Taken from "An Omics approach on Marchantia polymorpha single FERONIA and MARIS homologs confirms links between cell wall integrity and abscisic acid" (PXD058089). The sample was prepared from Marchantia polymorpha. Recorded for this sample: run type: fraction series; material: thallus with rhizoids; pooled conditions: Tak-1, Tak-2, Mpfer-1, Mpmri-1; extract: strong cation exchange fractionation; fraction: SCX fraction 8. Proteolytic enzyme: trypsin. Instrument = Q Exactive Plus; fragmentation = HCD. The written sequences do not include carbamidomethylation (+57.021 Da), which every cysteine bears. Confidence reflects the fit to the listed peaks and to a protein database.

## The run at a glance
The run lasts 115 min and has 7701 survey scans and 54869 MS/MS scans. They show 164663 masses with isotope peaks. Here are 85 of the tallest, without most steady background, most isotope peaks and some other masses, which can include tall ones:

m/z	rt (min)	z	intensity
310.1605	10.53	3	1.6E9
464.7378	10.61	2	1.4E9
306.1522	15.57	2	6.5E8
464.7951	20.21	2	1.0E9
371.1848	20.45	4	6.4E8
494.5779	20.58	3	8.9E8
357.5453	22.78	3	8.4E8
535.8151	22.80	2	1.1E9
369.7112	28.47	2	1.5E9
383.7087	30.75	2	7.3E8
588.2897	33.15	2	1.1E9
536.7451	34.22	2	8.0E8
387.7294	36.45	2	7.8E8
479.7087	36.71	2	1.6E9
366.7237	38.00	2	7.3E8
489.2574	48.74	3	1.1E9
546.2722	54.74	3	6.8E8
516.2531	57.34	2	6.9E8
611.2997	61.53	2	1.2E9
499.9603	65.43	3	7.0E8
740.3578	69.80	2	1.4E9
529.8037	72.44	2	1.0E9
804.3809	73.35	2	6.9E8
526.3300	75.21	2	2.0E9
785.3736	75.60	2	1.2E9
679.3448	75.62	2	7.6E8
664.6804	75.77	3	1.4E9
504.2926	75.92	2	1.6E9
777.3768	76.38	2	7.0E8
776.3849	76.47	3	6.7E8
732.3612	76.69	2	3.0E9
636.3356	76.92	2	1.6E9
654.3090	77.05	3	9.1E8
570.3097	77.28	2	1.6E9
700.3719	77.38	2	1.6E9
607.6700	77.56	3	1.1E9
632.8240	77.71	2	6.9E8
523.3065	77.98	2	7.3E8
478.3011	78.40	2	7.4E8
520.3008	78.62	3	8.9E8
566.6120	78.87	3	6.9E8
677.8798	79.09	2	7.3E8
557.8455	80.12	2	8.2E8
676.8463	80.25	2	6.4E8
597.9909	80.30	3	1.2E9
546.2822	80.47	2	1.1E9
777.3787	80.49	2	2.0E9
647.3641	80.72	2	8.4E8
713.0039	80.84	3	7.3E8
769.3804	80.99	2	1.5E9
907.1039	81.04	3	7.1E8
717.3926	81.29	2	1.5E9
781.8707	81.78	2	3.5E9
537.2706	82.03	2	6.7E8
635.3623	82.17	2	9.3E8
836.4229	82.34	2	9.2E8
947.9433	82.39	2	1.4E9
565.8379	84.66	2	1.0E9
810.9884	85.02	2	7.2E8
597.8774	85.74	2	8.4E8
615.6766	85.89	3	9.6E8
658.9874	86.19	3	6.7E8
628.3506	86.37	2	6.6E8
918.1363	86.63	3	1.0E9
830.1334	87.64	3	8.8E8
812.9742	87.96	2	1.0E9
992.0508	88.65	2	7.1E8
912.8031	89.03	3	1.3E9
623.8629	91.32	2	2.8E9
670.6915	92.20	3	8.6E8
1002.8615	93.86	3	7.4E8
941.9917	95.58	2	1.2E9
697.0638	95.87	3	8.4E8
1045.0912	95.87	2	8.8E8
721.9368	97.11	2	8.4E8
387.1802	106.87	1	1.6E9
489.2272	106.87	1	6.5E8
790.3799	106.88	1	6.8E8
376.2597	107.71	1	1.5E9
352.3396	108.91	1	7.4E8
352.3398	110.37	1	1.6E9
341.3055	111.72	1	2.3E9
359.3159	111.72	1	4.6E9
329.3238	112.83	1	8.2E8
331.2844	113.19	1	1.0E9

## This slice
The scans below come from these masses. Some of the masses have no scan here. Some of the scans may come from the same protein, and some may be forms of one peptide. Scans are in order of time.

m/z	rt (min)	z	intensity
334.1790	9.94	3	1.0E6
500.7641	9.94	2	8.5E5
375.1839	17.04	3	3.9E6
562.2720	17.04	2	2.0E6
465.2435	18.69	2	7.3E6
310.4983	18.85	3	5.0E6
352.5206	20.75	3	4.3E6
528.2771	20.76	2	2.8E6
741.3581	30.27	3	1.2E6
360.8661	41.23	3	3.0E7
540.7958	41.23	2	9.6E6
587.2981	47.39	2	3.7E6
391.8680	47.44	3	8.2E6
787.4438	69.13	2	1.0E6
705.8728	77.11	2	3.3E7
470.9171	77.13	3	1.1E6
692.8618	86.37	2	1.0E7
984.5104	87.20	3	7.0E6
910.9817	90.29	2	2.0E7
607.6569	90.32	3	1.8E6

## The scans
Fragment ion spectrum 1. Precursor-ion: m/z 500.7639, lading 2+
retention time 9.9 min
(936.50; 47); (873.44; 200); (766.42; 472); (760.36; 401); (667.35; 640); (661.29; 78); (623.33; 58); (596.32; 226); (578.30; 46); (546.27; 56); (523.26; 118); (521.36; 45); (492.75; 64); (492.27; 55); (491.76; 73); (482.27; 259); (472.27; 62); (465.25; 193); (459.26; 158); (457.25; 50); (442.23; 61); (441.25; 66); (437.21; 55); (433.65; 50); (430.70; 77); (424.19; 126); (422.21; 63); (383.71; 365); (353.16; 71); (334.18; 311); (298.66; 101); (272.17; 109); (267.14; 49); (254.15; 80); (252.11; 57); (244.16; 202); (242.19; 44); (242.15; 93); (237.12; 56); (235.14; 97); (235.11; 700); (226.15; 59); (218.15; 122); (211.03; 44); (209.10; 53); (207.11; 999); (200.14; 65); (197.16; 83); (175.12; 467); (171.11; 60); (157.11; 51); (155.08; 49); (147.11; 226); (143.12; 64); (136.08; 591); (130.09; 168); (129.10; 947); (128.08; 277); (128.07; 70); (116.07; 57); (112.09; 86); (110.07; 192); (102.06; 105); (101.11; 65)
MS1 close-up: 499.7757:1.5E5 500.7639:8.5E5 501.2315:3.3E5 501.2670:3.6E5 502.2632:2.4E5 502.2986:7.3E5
Peak labels: 147.11: y1 +K | 244.16: y2 +P | 459.26: y4 +NT | 596.32: y5 +H | 298.66: y5++ | 667.35: y6 +A | 766.42: y7 +V | 383.71: y7++ | 465.25: y8++ +Y | 235.11: b2 +AY | 334.18: b3 +V | 129.10: y1-H2O | 130.09: y1-NH3 | 226.15: y2-H2O | 441.25: y4-H2O | 442.23: y4-NH3 | 578.30: y5-H2O | 207.11: a2 | 491.76: parent-H2O++ | 143.12: int. VA-CO | 171.11: int. VA | 209.10: int. AH | 252.11: int. HN | 353.16: int. HNT | 101.11: immonium K | 110.07: immonium H | 136.08: immonium Y
Peptide call: AYVAHNTPK [very strong]

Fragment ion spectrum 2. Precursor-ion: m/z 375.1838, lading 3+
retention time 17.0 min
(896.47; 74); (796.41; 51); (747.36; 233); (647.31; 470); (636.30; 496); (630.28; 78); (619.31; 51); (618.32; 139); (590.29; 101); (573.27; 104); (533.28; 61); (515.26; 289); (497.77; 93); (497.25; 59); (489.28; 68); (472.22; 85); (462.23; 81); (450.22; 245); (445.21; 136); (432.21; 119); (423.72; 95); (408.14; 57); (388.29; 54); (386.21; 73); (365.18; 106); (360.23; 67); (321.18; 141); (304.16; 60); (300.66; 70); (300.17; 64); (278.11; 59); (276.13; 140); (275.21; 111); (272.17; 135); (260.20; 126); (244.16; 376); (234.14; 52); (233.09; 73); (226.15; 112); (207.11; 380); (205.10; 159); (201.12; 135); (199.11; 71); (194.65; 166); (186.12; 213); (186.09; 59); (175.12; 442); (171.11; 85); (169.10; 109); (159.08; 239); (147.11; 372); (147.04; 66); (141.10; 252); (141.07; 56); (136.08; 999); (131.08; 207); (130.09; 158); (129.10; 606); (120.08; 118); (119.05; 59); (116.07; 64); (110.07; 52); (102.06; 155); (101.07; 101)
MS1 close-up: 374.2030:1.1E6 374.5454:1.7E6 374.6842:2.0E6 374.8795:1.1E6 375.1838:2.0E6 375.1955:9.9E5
Peak labels: 175.12: y1 +R | 360.23: y3 +GK | 489.28: y4 +E | 618.32: y5 +E | 747.36: y6 +E | 423.72: y7++ +V | 278.11: b2 +YN | 300.66: y5-H2O++ | 365.18: y6-H2O++ | 472.22: y8-NH3++ | 102.06: immonium E | 136.08: immonium Y
Peptide call: YNVEEEGKR [very strong]

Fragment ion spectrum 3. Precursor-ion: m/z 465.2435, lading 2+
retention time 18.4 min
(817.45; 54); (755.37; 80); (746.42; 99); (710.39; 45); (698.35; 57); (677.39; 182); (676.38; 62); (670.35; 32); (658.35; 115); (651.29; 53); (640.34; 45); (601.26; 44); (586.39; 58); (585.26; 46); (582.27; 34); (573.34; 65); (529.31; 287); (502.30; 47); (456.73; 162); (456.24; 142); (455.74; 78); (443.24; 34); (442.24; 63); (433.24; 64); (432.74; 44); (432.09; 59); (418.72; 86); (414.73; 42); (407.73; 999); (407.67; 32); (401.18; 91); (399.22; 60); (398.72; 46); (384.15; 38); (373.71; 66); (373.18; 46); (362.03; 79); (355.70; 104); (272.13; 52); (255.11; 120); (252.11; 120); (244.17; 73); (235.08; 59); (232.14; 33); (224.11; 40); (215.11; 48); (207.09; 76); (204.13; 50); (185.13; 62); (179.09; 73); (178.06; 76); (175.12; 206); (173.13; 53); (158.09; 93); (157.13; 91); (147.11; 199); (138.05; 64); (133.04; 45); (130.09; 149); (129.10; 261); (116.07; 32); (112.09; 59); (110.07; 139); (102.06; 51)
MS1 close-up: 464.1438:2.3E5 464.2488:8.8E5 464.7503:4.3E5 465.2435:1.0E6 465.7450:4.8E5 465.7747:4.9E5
Peak labels: 175.12: y1 +R | 232.14: y2 +G | 529.31: y5 +PSL | 658.35: y6 +E | 407.73: y7++ +R | 272.13: b2 +DR | 401.18: b3 +E | 585.26: b5 +PS | 698.35: b6 +L | 755.37: b7 +G | 158.09: y1-NH3 | 215.11: y2-NH3 | 640.34: y6-H2O | 398.72: y7-H2O++ | 399.22: y7-NH3++ | 255.11: b2-NH3 | 384.15: b3-NH3 | 373.18: a3 | 670.35: a6 | 456.24: parent-H2O++ | 456.73: parent-NH3++ | 102.06: immonium E | 112.09: immonium R-NH3
Peptide call: DREPSLGR [very strong]

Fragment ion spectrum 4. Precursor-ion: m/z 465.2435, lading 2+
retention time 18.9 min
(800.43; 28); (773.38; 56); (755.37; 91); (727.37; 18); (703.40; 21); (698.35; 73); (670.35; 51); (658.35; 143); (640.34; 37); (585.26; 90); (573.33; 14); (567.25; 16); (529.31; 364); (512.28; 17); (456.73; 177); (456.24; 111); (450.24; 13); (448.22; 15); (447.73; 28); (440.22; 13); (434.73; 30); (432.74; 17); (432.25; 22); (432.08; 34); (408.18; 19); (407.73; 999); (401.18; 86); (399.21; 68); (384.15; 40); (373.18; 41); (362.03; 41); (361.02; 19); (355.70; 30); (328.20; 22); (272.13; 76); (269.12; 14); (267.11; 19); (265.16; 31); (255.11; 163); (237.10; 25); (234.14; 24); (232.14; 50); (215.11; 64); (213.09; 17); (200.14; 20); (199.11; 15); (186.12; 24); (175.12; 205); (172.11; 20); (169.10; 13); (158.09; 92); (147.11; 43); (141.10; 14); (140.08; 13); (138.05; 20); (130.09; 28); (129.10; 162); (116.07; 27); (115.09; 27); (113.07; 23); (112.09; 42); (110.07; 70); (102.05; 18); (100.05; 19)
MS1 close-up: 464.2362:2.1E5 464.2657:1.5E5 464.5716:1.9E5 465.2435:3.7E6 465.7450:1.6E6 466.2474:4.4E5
Same precursor as scan 3. Shared peaks include that scan's b5, b6, b7, y1, y2, y5, y6 and y7++.
Peak labels: 175.12: y1 +R | 232.14: y2 +G | 432.25: y4 +SL | 529.31: y5 +P | 265.16: y5++ | 658.35: y6 +E | 407.73: y7++ +R | 272.13: b2 +DR | 401.18: b3 +E | 585.26: b5 +PS | 698.35: b6 +L | 755.37: b7 +G | 158.09: y1-NH3 | 215.11: y2-NH3 | 328.20: y3-NH3 | 512.28: y5-NH3 | 640.34: y6-H2O | 399.21: y7-NH3++ | 255.11: b2-NH3 | 384.15: b3-NH3 | 567.25: b5-H2O | 373.18: a3 | 670.35: a6 | 727.37: a7 | 456.24: parent-H2O++ | 456.73: parent-NH3++ | 102.05: immonium E | 112.09: immonium R-NH3
Peptide call: DREPSLGR [very strong]

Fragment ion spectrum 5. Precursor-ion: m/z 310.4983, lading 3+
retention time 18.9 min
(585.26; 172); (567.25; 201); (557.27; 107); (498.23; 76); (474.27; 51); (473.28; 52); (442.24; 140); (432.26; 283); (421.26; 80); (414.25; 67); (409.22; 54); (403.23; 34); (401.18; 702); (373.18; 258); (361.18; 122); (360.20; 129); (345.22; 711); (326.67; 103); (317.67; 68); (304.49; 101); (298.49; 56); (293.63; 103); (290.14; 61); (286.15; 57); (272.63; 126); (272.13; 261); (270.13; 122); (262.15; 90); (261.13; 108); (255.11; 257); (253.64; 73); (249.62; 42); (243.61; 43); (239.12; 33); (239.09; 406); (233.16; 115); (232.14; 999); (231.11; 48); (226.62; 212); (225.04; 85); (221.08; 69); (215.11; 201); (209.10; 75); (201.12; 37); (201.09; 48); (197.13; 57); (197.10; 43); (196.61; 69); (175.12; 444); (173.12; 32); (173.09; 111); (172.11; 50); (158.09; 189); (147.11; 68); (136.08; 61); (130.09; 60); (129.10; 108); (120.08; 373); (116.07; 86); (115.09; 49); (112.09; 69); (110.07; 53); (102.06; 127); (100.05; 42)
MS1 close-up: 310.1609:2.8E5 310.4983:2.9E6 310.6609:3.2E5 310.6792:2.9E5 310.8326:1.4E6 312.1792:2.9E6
Same neutral mass as scan 3, in a different charge state. Recurring here: scan 3's b2, b3, b5, y1 and y2.
Peak labels: 175.12: y1 +R | 232.14: y2 +G | 345.22: y3 +L | 173.12: y3++ | 432.26: y4 +S | 272.13: b2 +DR | 401.18: b3 +E | 201.09: b3++ | 498.23: b4 +P | 249.62: b4++ | 585.26: b5 +S | 158.09: y1-NH3 | 215.11: y2-NH3 | 414.25: y4-H2O | 255.11: b2-NH3 | 567.25: b5-H2O | 373.18: a3 | 557.27: a5 | 304.49: parent-H2O+++ | 201.12: int. SL | 286.15: int. RE | 102.06: immonium E | 112.09: immonium R-NH3
Peptide call: DREPSLGR [very strong]

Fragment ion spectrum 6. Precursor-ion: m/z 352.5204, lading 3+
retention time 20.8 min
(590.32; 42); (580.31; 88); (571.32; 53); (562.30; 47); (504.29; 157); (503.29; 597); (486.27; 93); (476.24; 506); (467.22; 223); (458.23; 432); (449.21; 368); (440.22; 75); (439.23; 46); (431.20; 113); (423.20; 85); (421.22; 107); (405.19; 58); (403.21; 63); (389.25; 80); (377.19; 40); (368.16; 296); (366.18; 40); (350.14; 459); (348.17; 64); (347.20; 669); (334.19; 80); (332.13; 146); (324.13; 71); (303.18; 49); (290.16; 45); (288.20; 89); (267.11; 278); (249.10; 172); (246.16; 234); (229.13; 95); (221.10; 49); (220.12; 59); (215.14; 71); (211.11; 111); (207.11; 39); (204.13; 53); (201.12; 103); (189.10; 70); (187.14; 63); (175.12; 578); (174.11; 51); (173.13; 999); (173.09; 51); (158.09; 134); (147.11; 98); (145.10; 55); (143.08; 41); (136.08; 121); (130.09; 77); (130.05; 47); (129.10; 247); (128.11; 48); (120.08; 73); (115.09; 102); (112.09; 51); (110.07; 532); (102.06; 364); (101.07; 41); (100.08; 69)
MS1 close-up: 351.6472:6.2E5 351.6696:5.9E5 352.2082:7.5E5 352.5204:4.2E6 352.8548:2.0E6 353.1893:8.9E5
Peak labels: 175.12: y1 +R | 246.16: y2 +A | 347.20: y3 +T | 174.11: y3++ | 476.24: y4 +E | 267.11: b2 +EH | 368.16: b3 +T | 467.22: b4 +V | 580.31: b5 +L | 158.09: y1-NH3 | 229.13: y2-NH3 | 458.23: y4-H2O | 571.32: y5-H2O | 249.10: b2-H2O | 350.14: b3-H2O | 449.21: b4-H2O | 562.30: b5-H2O | 102.06: a1 | 439.23: a4 | 145.10: int. TA-CO | 173.09: int. TA | 173.13: int. TV-CO | 201.12: int. TV | 110.07: immonium H | 112.09: immonium R-NH3
Peptide call: EHTVLETAR [very strong]

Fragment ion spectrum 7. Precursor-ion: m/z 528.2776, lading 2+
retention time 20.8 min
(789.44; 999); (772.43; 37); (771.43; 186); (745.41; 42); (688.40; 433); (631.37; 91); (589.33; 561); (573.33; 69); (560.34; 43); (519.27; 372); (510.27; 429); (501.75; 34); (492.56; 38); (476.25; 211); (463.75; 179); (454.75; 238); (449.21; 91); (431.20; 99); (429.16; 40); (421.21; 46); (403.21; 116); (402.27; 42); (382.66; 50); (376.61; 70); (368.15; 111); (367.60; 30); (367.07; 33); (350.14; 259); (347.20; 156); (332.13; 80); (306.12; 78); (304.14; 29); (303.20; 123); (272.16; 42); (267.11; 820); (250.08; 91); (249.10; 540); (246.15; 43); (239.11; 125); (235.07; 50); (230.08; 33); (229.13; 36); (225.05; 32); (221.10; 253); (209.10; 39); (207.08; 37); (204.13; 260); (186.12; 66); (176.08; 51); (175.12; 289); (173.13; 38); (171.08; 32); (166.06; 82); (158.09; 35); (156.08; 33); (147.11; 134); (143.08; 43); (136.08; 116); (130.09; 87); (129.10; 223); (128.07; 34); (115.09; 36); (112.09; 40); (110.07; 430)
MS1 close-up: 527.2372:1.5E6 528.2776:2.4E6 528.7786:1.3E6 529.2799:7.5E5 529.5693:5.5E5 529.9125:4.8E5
Same neutral mass as scan 6, at another charge and at about the same time. Recurring here: that scan's b2, b3, y1, y2, y3 and y4.
Peak labels: 175.12: y1 +R | 246.15: y2 +A | 347.20: y3 +T | 476.25: y4 +E | 589.33: y5 +L | 688.40: y6 +V | 789.44: y7 +T | 463.75: y8++ +H | 267.11: b2 +EH | 368.15: b3 +T | 158.09: y1-NH3 | 229.13: y2-NH3 | 771.43: y7-H2O | 454.75: y8-H2O++ | 249.10: b2-H2O | 350.14: b3-H2O | 449.21: b4-H2O | 239.11: a2 | 519.27: parent-H2O++ | 110.07: immonium H | 112.09: immonium R-NH3
Peptide call: EHTVLETAR [very strong]

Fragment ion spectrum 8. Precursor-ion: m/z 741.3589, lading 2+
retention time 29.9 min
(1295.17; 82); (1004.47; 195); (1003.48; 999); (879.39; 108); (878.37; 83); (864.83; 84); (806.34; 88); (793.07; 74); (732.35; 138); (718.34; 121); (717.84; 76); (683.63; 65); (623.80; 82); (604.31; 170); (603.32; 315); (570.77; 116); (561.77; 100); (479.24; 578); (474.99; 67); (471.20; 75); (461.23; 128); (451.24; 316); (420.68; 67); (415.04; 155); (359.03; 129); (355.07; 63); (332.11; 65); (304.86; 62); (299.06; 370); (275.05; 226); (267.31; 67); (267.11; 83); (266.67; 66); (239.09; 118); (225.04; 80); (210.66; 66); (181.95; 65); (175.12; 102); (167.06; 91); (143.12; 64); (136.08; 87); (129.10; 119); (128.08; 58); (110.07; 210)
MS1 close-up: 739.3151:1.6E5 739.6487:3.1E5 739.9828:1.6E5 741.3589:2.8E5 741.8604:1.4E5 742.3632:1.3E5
Peak labels: 175.12: y1 +R | 879.39: y7 | 603.32: b5 | 718.34: b6 +D | 732.35: parent-H2O++
Peptide call: KKAM(ox)QDMSEIER [weak]

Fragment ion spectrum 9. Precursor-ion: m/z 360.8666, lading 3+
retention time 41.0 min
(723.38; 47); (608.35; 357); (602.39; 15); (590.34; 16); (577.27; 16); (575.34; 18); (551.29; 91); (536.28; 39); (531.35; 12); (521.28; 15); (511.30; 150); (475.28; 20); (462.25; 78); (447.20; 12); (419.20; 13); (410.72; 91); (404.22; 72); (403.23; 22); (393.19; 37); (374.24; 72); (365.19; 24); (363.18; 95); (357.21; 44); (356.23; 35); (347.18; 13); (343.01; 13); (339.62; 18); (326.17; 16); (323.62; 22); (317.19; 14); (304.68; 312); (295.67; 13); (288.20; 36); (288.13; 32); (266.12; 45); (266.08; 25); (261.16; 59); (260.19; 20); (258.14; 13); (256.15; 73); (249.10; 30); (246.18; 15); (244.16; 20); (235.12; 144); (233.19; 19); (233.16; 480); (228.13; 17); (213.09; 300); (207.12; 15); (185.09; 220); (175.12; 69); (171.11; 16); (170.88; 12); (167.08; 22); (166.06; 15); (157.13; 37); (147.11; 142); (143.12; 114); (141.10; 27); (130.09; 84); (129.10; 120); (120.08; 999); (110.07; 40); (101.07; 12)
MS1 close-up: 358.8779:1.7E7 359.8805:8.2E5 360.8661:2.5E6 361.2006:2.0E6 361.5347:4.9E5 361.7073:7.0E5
Peak labels: 147.11: y1 +K | 246.18: y2 +V | 374.24: y3 +Q | 511.30: y4 +H | 256.15: y4++ | 608.35: y5 +P | 304.68: y5++ | 723.38: y6 +D | 410.72: y7++ +P | 261.16: b2 +FL | 129.10: y1-H2O | 130.09: y1-NH3 | 356.23: y3-H2O | 357.21: y3-NH3 | 233.16: a2 | 185.09: int. PD-CO | 207.12: int. PH-CO | 213.09: int. PD | 228.13: int. QV | 235.12: int. PH | 266.12: int. HQ | 326.17: int. LPD | 363.18: int. PHQ | 365.19: int. HQV | 447.20: int. PDPH | 101.07: immonium Q | 110.07: immonium H | 120.08: immonium F
Peptide call: FLPDPHQVK [very strong]

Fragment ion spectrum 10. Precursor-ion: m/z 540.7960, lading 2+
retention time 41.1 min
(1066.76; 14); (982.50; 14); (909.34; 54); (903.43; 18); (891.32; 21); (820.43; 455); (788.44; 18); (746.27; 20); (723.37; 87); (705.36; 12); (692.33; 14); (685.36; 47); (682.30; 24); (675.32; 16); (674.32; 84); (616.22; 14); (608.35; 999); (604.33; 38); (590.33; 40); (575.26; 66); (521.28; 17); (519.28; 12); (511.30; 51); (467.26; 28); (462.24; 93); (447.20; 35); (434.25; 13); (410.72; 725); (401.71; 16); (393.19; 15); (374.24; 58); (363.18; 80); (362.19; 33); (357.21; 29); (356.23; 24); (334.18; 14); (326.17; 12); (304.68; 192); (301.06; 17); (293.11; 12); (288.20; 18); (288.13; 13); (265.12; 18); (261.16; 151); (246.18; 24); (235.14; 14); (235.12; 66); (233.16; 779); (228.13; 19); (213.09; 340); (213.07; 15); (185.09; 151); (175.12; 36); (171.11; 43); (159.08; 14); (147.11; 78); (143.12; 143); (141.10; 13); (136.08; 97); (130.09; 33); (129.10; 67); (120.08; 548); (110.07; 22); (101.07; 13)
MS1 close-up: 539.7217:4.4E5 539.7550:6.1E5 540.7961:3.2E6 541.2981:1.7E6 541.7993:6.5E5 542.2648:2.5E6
The same neutral mass as scan 9, in a different charge state and at about the same time. Recurring here: that scan's y1, y2, y3, y4, y5, y5++, y6 and y7++.
Peak labels: 147.11: y1 +K | 246.18: y2 +V | 374.24: y3 +Q | 511.30: y4 +H | 608.35: y5 +P | 304.68: y5++ | 723.37: y6 +D | 362.19: y6++ | 820.43: y7 +P | 410.72: y7++ | 467.26: y8++ +L | 261.16: b2 +FL | 129.10: y1-H2O | 130.09: y1-NH3 | 356.23: y3-H2O | 357.21: y3-NH3 | 705.36: y6-H2O | 401.71: y7-H2O++ | 233.16: a2 | 185.09: int. PD-CO | 213.09: int. PD | 228.13: int. QV | 235.12: int. PH | 363.18: int. PHQ | 447.20: int. PDPH | 462.24: int. PHQV | 575.26: int. PDPHQ | 674.32: int. PDPHQV | 101.07: immonium Q | 110.07: immonium H | 120.08: immonium F
Peptide call: FLPDPHQVK [very strong]

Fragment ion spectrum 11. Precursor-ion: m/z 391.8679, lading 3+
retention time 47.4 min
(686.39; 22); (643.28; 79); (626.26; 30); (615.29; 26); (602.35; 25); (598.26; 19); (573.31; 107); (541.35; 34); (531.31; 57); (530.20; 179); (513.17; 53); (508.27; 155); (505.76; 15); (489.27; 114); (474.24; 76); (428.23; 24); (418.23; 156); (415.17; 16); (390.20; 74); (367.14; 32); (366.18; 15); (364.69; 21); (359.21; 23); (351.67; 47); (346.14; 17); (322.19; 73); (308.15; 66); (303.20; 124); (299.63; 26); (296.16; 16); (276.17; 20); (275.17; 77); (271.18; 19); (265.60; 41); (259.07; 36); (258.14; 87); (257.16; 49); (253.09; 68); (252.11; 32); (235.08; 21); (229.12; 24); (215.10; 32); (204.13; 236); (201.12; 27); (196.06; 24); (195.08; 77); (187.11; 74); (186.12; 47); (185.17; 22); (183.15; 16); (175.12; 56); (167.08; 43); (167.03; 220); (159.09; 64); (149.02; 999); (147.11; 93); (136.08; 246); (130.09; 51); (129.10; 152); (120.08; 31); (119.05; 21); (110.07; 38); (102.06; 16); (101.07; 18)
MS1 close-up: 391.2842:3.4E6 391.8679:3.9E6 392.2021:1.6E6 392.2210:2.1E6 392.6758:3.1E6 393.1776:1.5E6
Peak labels: 147.11: y1 +K | 204.13: y2 +G | 303.20: y3 +V | 418.23: y4 +D | 531.31: y5 +L | 415.17: b3 +YNH | 530.20: b4 +D | 265.60: b4++ | 643.28: b5 +I | 129.10: y1-H2O | 130.09: y1-NH3 | 186.12: y2-H2O | 187.11: y2-NH3 | 513.17: b4-NH3 | 626.26: b5-NH3 | 615.29: a5 | 366.18: int. HDI | 367.14: int. NHD | 110.07: immonium H | 136.08: immonium Y
Peptide call: YNHDILDVGK [very strong]
Looks chimeric with: KMVDVLVDQK (3+, m/z 392.22): 275.17: y2 | 359.21: b3 | 390.20: y3 | 474.24: b4 | 489.27: y4 | 573.31: b5 | 602.35: y5 | 686.39: b6

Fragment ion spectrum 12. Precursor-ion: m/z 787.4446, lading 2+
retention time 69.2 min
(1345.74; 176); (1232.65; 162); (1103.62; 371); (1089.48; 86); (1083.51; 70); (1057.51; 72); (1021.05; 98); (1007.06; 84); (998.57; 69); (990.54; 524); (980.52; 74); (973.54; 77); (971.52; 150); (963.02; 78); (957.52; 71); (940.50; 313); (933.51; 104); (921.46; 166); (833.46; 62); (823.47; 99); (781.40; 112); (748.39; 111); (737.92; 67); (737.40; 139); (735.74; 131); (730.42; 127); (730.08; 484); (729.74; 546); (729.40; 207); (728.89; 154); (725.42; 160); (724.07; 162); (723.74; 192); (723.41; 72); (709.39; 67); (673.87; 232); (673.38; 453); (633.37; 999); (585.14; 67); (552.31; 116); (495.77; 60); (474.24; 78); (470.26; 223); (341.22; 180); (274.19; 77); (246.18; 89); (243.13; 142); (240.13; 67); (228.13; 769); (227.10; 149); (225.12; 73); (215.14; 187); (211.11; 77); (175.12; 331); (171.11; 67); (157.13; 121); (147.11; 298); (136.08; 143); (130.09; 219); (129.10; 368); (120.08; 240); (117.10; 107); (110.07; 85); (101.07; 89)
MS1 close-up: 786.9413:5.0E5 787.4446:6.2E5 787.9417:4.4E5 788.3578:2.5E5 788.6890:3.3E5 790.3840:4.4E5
Peak labels: 175.12: y1 +R | 274.19: y2 +V | 633.37: y5 +PVY | 748.39: y6 +D | 933.51: y8 +GK | 990.54: y9 +G | 495.77: y9++ | 1103.62: y10 +L | 552.31: y10++ | 1232.65: y11 +E | 1345.74: y12 +L | 673.38: y12++ | 737.40: y13++ +Q | 228.13: b2 +VQ | 341.22: b3 +L | 470.26: b4 +E | 940.50: b9 | 728.89: y13-NH3++ | 211.11: b2-NH3 | 171.11: int. LG | 215.14: int. LE-CO | 225.12: int. LE-H2O | 243.13: int. LE | 101.07: immonium Q | 136.08: immonium Y
Peptide call: VQLELGGKDPVYVR as its M+1 isotope [very strong]

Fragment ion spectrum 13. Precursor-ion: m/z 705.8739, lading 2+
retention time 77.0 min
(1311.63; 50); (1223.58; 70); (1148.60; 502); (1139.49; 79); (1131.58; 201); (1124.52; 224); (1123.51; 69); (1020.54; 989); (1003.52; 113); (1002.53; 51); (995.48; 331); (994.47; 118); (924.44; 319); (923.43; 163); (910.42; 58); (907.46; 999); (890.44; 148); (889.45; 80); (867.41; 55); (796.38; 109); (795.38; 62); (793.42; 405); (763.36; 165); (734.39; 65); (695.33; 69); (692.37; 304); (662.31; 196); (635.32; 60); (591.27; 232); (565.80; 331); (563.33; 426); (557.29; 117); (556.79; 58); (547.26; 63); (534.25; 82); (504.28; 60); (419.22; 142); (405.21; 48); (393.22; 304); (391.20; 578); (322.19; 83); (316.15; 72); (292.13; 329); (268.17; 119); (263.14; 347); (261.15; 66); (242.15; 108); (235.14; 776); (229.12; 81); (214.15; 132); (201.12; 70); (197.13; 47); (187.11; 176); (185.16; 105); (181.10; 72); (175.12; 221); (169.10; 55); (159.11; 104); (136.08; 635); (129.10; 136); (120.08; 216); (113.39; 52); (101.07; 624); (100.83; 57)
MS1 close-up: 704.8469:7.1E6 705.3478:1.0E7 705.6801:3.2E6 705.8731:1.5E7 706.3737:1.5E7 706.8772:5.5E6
Peak labels: 175.12: y1 +R | 322.19: y2 +F | 393.22: y3 +A | 563.33: y5 +GI | 692.37: y6 +E | 793.42: y7 +T | 907.46: y8 +N | 1020.54: y9 +L | 1148.60: y10 +Q | 263.14: b2 +VY | 391.20: b3 +Q | 504.28: b4 +L | 889.45: y8-H2O | 890.44: y8-NH3 | 1002.53: y9-H2O | 1003.52: y9-NH3 | 1131.58: y10-NH3 | 565.80: y10-H2O++ | 235.14: a2 | 214.15: int. QL-CO | 242.15: int. QL | 292.13: int. YQ | 405.21: int. YQL | 101.07: immonium Q | 120.08: immonium F | 136.08: immonium Y
Peptide call: VYQLNTEGIAFR [very strong]
Looks chimeric with: VSVEAGATFGWER (2+, m/z 704.85): 187.11: b2 | 547.26: y4 | 795.38: y6 | 923.43: y8 | 994.47: y9 | 1123.51: y10

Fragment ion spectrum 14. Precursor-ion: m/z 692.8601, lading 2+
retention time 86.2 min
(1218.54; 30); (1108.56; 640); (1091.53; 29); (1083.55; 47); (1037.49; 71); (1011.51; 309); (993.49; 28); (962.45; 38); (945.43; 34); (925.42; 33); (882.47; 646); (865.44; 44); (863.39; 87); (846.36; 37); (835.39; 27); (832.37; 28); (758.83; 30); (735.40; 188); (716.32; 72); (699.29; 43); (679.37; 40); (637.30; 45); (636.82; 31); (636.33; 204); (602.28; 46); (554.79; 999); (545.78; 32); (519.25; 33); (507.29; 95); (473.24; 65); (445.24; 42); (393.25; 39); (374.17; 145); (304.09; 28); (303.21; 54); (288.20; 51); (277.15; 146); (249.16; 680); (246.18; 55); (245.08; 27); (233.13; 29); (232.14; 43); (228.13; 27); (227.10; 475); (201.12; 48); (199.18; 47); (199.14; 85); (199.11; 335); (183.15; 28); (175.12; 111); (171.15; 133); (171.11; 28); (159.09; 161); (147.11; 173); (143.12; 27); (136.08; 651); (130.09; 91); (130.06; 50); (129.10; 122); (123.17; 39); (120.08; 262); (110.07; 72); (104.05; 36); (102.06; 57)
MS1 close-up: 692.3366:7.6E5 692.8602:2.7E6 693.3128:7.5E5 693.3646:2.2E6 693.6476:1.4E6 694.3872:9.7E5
Peak labels: 147.11: y1 +K | 246.18: y2 +V | 393.25: y3 +F | 507.29: y4 +N | 636.33: y5 +E | 735.40: y6 +V | 882.47: y7 +F | 1011.51: y8 +E | 1108.56: y9 +P | 554.79: y9++ | 277.15: b2 +IY | 129.10: y1-H2O | 130.09: y1-NH3 | 865.44: y7-NH3 | 1091.53: y9-NH3 | 545.78: y9-H2O++ | 249.16: a2 | 199.11: int. PE-CO | 227.10: int. PE | 374.17: int. PEF | 602.28: int. PEFVE | 102.06: immonium E | 120.08: immonium F | 136.08: immonium Y
Peptide call: IYPEFVENFVK [very strong]

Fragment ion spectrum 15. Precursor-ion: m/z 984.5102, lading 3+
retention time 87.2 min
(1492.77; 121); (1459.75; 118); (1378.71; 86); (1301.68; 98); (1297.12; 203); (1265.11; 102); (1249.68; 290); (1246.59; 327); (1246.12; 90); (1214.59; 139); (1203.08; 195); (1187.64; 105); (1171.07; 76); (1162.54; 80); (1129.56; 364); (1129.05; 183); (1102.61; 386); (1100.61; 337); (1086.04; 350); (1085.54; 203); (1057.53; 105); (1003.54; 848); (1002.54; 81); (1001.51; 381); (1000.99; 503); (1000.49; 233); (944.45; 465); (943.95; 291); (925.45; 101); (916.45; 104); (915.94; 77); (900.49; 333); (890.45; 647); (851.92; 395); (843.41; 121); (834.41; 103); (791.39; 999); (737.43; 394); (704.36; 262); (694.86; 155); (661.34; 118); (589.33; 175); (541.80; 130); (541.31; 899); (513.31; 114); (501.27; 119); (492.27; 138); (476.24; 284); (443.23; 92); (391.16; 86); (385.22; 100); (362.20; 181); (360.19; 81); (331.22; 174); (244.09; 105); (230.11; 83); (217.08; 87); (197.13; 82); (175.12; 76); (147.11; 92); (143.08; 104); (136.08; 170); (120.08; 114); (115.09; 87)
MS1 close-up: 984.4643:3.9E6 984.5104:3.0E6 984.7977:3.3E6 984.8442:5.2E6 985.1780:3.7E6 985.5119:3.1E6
Peak labels: 147.11: y1 +K | 362.20: y3 +SQ | 476.24: y4 +N | 589.33: y5 +I | 704.36: y6 +D | 791.39: y7 +S | 890.45: y8 +V | 1003.54: y9 +L | 1102.61: y10 +V | 1249.68: y11 +F | 1378.71: y12 +E | 1492.77: y13 +N | 385.22: b3 +RLD | 541.31: b5 +GV | 737.43: b7 +PV | 900.49: b8 +Y | 501.27: b9++ +T | 1100.61: b10 +V | 1187.64: b11 +S | 1301.68: b12 +N | 694.86: b13++ +S | 1459.75: b14 +A | 851.92: b16++ +NE | 925.45: b17++ +F | 230.11: y4-NH3++ | 492.27: b9-H2O++ | 541.80: b10-H2O++ | 843.41: b16-NH3++ | 916.45: b17-H2O++ | 513.31: a5 | 197.13: int. VP | 244.09: int. NE | 360.19: int. PVY | 391.16: int. NEF | 120.08: immonium F | 136.08: immonium Y
Peptide call: RLDGVPVYTVSNSANEFVLVSDINSQK [very strong]

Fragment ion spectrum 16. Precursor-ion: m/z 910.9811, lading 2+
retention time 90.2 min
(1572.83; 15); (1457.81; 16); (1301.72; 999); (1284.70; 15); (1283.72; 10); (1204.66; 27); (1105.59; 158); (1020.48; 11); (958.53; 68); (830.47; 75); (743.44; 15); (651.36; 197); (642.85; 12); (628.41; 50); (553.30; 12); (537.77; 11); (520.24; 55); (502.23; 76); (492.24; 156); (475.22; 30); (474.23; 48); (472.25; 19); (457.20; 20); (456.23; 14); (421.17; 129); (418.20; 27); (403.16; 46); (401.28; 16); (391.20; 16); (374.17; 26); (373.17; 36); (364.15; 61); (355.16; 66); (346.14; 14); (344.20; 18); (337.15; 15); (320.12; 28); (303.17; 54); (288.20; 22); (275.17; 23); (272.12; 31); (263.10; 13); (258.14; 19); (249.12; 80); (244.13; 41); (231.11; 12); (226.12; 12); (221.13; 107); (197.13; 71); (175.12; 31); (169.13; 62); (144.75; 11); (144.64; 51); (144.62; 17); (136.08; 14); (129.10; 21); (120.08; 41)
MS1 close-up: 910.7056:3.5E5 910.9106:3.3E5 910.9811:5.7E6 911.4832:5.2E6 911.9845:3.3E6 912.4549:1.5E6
Peak labels: 175.12: y1 +R | 288.20: y2 +L | 401.28: y3 +I | 628.41: y5 +NL | 743.44: y6 +D | 830.47: y7 +S | 958.53: y8 +Q | 1105.59: y9 +F | 553.30: y9++ | 1204.66: y10 +V | 1301.72: y11 +P | 651.36: y11++ | 1457.81: y13 +GV | 1572.83: y14 +D | 249.12: b2 +TF | 364.15: b3 +D | 421.17: b4 +G | 520.24: b5 +V | 1284.70: y11-NH3 | 642.85: y11-NH3++ | 231.11: b2-H2O | 346.14: b3-H2O | 403.16: b4-H2O | 502.23: b5-H2O | 221.13: a2 | 492.24: a5 | 169.13: int. VP-CO | 197.13: int. VP | 263.10: int. FD | 272.12: int. DGV | 320.12: int. FDG | 344.20: int. PVF | 472.25: int. PVFQ | 120.08: immonium F
Peptide call: TFDGVPVFQSDNLILR [very strong]

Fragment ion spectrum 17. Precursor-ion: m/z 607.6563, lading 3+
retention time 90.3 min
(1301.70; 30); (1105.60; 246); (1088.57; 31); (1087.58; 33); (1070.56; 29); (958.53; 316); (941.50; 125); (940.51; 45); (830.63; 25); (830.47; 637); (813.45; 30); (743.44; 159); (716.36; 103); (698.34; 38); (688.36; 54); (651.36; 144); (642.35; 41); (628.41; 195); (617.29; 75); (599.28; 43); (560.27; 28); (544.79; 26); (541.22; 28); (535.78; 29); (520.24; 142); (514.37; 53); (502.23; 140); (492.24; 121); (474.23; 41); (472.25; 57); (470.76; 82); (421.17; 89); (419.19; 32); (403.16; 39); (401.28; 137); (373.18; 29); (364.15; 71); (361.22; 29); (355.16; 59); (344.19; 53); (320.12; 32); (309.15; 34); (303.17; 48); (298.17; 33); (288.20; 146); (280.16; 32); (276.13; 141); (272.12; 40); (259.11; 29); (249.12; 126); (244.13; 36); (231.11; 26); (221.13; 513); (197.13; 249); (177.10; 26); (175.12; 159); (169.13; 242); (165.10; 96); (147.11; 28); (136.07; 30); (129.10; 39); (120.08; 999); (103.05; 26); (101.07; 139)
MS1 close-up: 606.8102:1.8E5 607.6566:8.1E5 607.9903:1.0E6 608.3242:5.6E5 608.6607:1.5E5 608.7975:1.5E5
Same neutral mass as scan 16, at another charge and at about the same time. Shared peaks include that scan's y2, y3, y5, y6, y7, y8, y9 and y11++.
Peak labels: 175.12: y1 +R | 288.20: y2 +L | 401.28: y3 +I | 514.37: y4 +L | 628.41: y5 +N | 743.44: y6 +D | 830.47: y7 +S | 958.53: y8 +Q | 1105.60: y9 +F | 651.36: y11++ +PV | 249.12: b2 +TF | 364.15: b3 +D | 421.17: b4 +G | 520.24: b5 +V | 617.29: b6 +P | 716.36: b7 +V | 813.45: y7-NH3 | 941.50: y8-NH3 | 470.76: y8-H2O++ | 1087.58: y9-H2O | 1088.57: y9-NH3 | 544.79: y9-NH3++ | 642.35: y11-H2O++ | 231.11: b2-H2O | 403.16: b4-H2O | 502.23: b5-H2O | 599.28: b6-H2O | 698.34: b7-H2O | 221.13: a2 | 492.24: a5 | 688.36: a7 | 169.13: int. VP-CO | 197.13: int. VP | 272.12: int. DGV | 276.13: int. FQ | 320.12: int. FDG | 344.19: int. PVF | 419.19: int. FDGV | 472.25: int. PVFQ | 101.07: immonium Q | 120.08: immonium F
Peptide call: TFDGVPVFQSDNLILR [very strong]

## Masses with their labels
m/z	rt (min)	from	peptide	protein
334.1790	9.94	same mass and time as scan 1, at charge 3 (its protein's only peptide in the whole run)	AYVAHNTPK	Uncharacterized protein (A0A176VW70) (rests on one peptide)
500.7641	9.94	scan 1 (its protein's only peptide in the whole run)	AYVAHNTPK	Uncharacterized protein (A0A176VW70) (rests on one peptide)
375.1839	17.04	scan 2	YNVEEEGKR	Ribosome biogenesis regulatory protein (A0A176VYR5)
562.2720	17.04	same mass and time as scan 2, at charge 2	YNVEEEGKR	Ribosome biogenesis regulatory protein (A0A176VYR5)
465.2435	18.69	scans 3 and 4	DREPSLGR	Protein TIC 22, chloroplastic (A0AAF6B503)
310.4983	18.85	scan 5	DREPSLGR	Protein TIC 22, chloroplastic (A0AAF6B503)
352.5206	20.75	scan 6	EHTVLETAR	Aldehyde dehydrogenase domain-containing protein (A0A176VWI3)
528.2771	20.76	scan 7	EHTVLETAR	Aldehyde dehydrogenase domain-containing protein (A0A176VWI3)
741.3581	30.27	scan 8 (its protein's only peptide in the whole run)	KKAM(ox)QDMSEIER (only a guess)	Cytoplasmic dynein 2 heavy chain 1 (A0A2R6WCT0), if the peptide is right (rests on one peptide)
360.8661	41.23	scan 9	FLPDPHQVK	Protein TIC 22, chloroplastic (A0AAF6B503)
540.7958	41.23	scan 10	FLPDPHQVK	Protein TIC 22, chloroplastic (A0AAF6B503)
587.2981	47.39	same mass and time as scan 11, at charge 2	YNHDILDVGK	Ribosome biogenesis regulatory protein (A0A176VYR5)
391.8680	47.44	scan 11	YNHDILDVGK	Ribosome biogenesis regulatory protein (A0A176VYR5)
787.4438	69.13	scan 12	VQLELGGKDPVYVR as its M+1 isotope	Aldehyde dehydrogenase domain-containing protein (A0A176VWI3)
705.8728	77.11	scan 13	VYQLNTEGIAFR	Protein TIC 22, chloroplastic (A0AAF6B503)
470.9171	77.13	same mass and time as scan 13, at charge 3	VYQLNTEGIAFR	Protein TIC 22, chloroplastic (A0AAF6B503)
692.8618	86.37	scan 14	IYPEFVENFVK	Aldehyde dehydrogenase domain-containing protein (A0A176VWI3)
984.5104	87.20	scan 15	RLDGVPVYTVSNSANEFVLVSDINSQK	Protein TIC 22, chloroplastic (A0AAF6B503)
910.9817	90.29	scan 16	TFDGVPVFQSDNLILR	Protein TIC 22, chloroplastic (A0AAF6B503)
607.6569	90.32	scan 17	TFDGVPVFQSDNLILR	Protein TIC 22, chloroplastic (A0AAF6B503)

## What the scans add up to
- Scans 2 and 11: 2 peptides of Ribosome biogenesis regulatory protein (AXG93_4620s2170, A0A176VYR5). These scans cover residues 284-293 and 298-306 of its 378 residues.
- Scans 3, 4, 5, 9, 10, 13, 15, 16 and 17: 5 peptides of Protein TIC 22, chloroplastic (Mp_4g00880, A0AAF6B503). These scans cover residues 142-168, 189-196, 208-228 and 243-258 of its 351 residues.
- Scans 6, 7, 12 and 14: 3 peptides of Aldehyde dehydrogenase domain-containing protein (AXG93_3217s1330, A0A176VWI3). These scans cover residues 129-137, 251-264 and 301-311 of its 604 residues.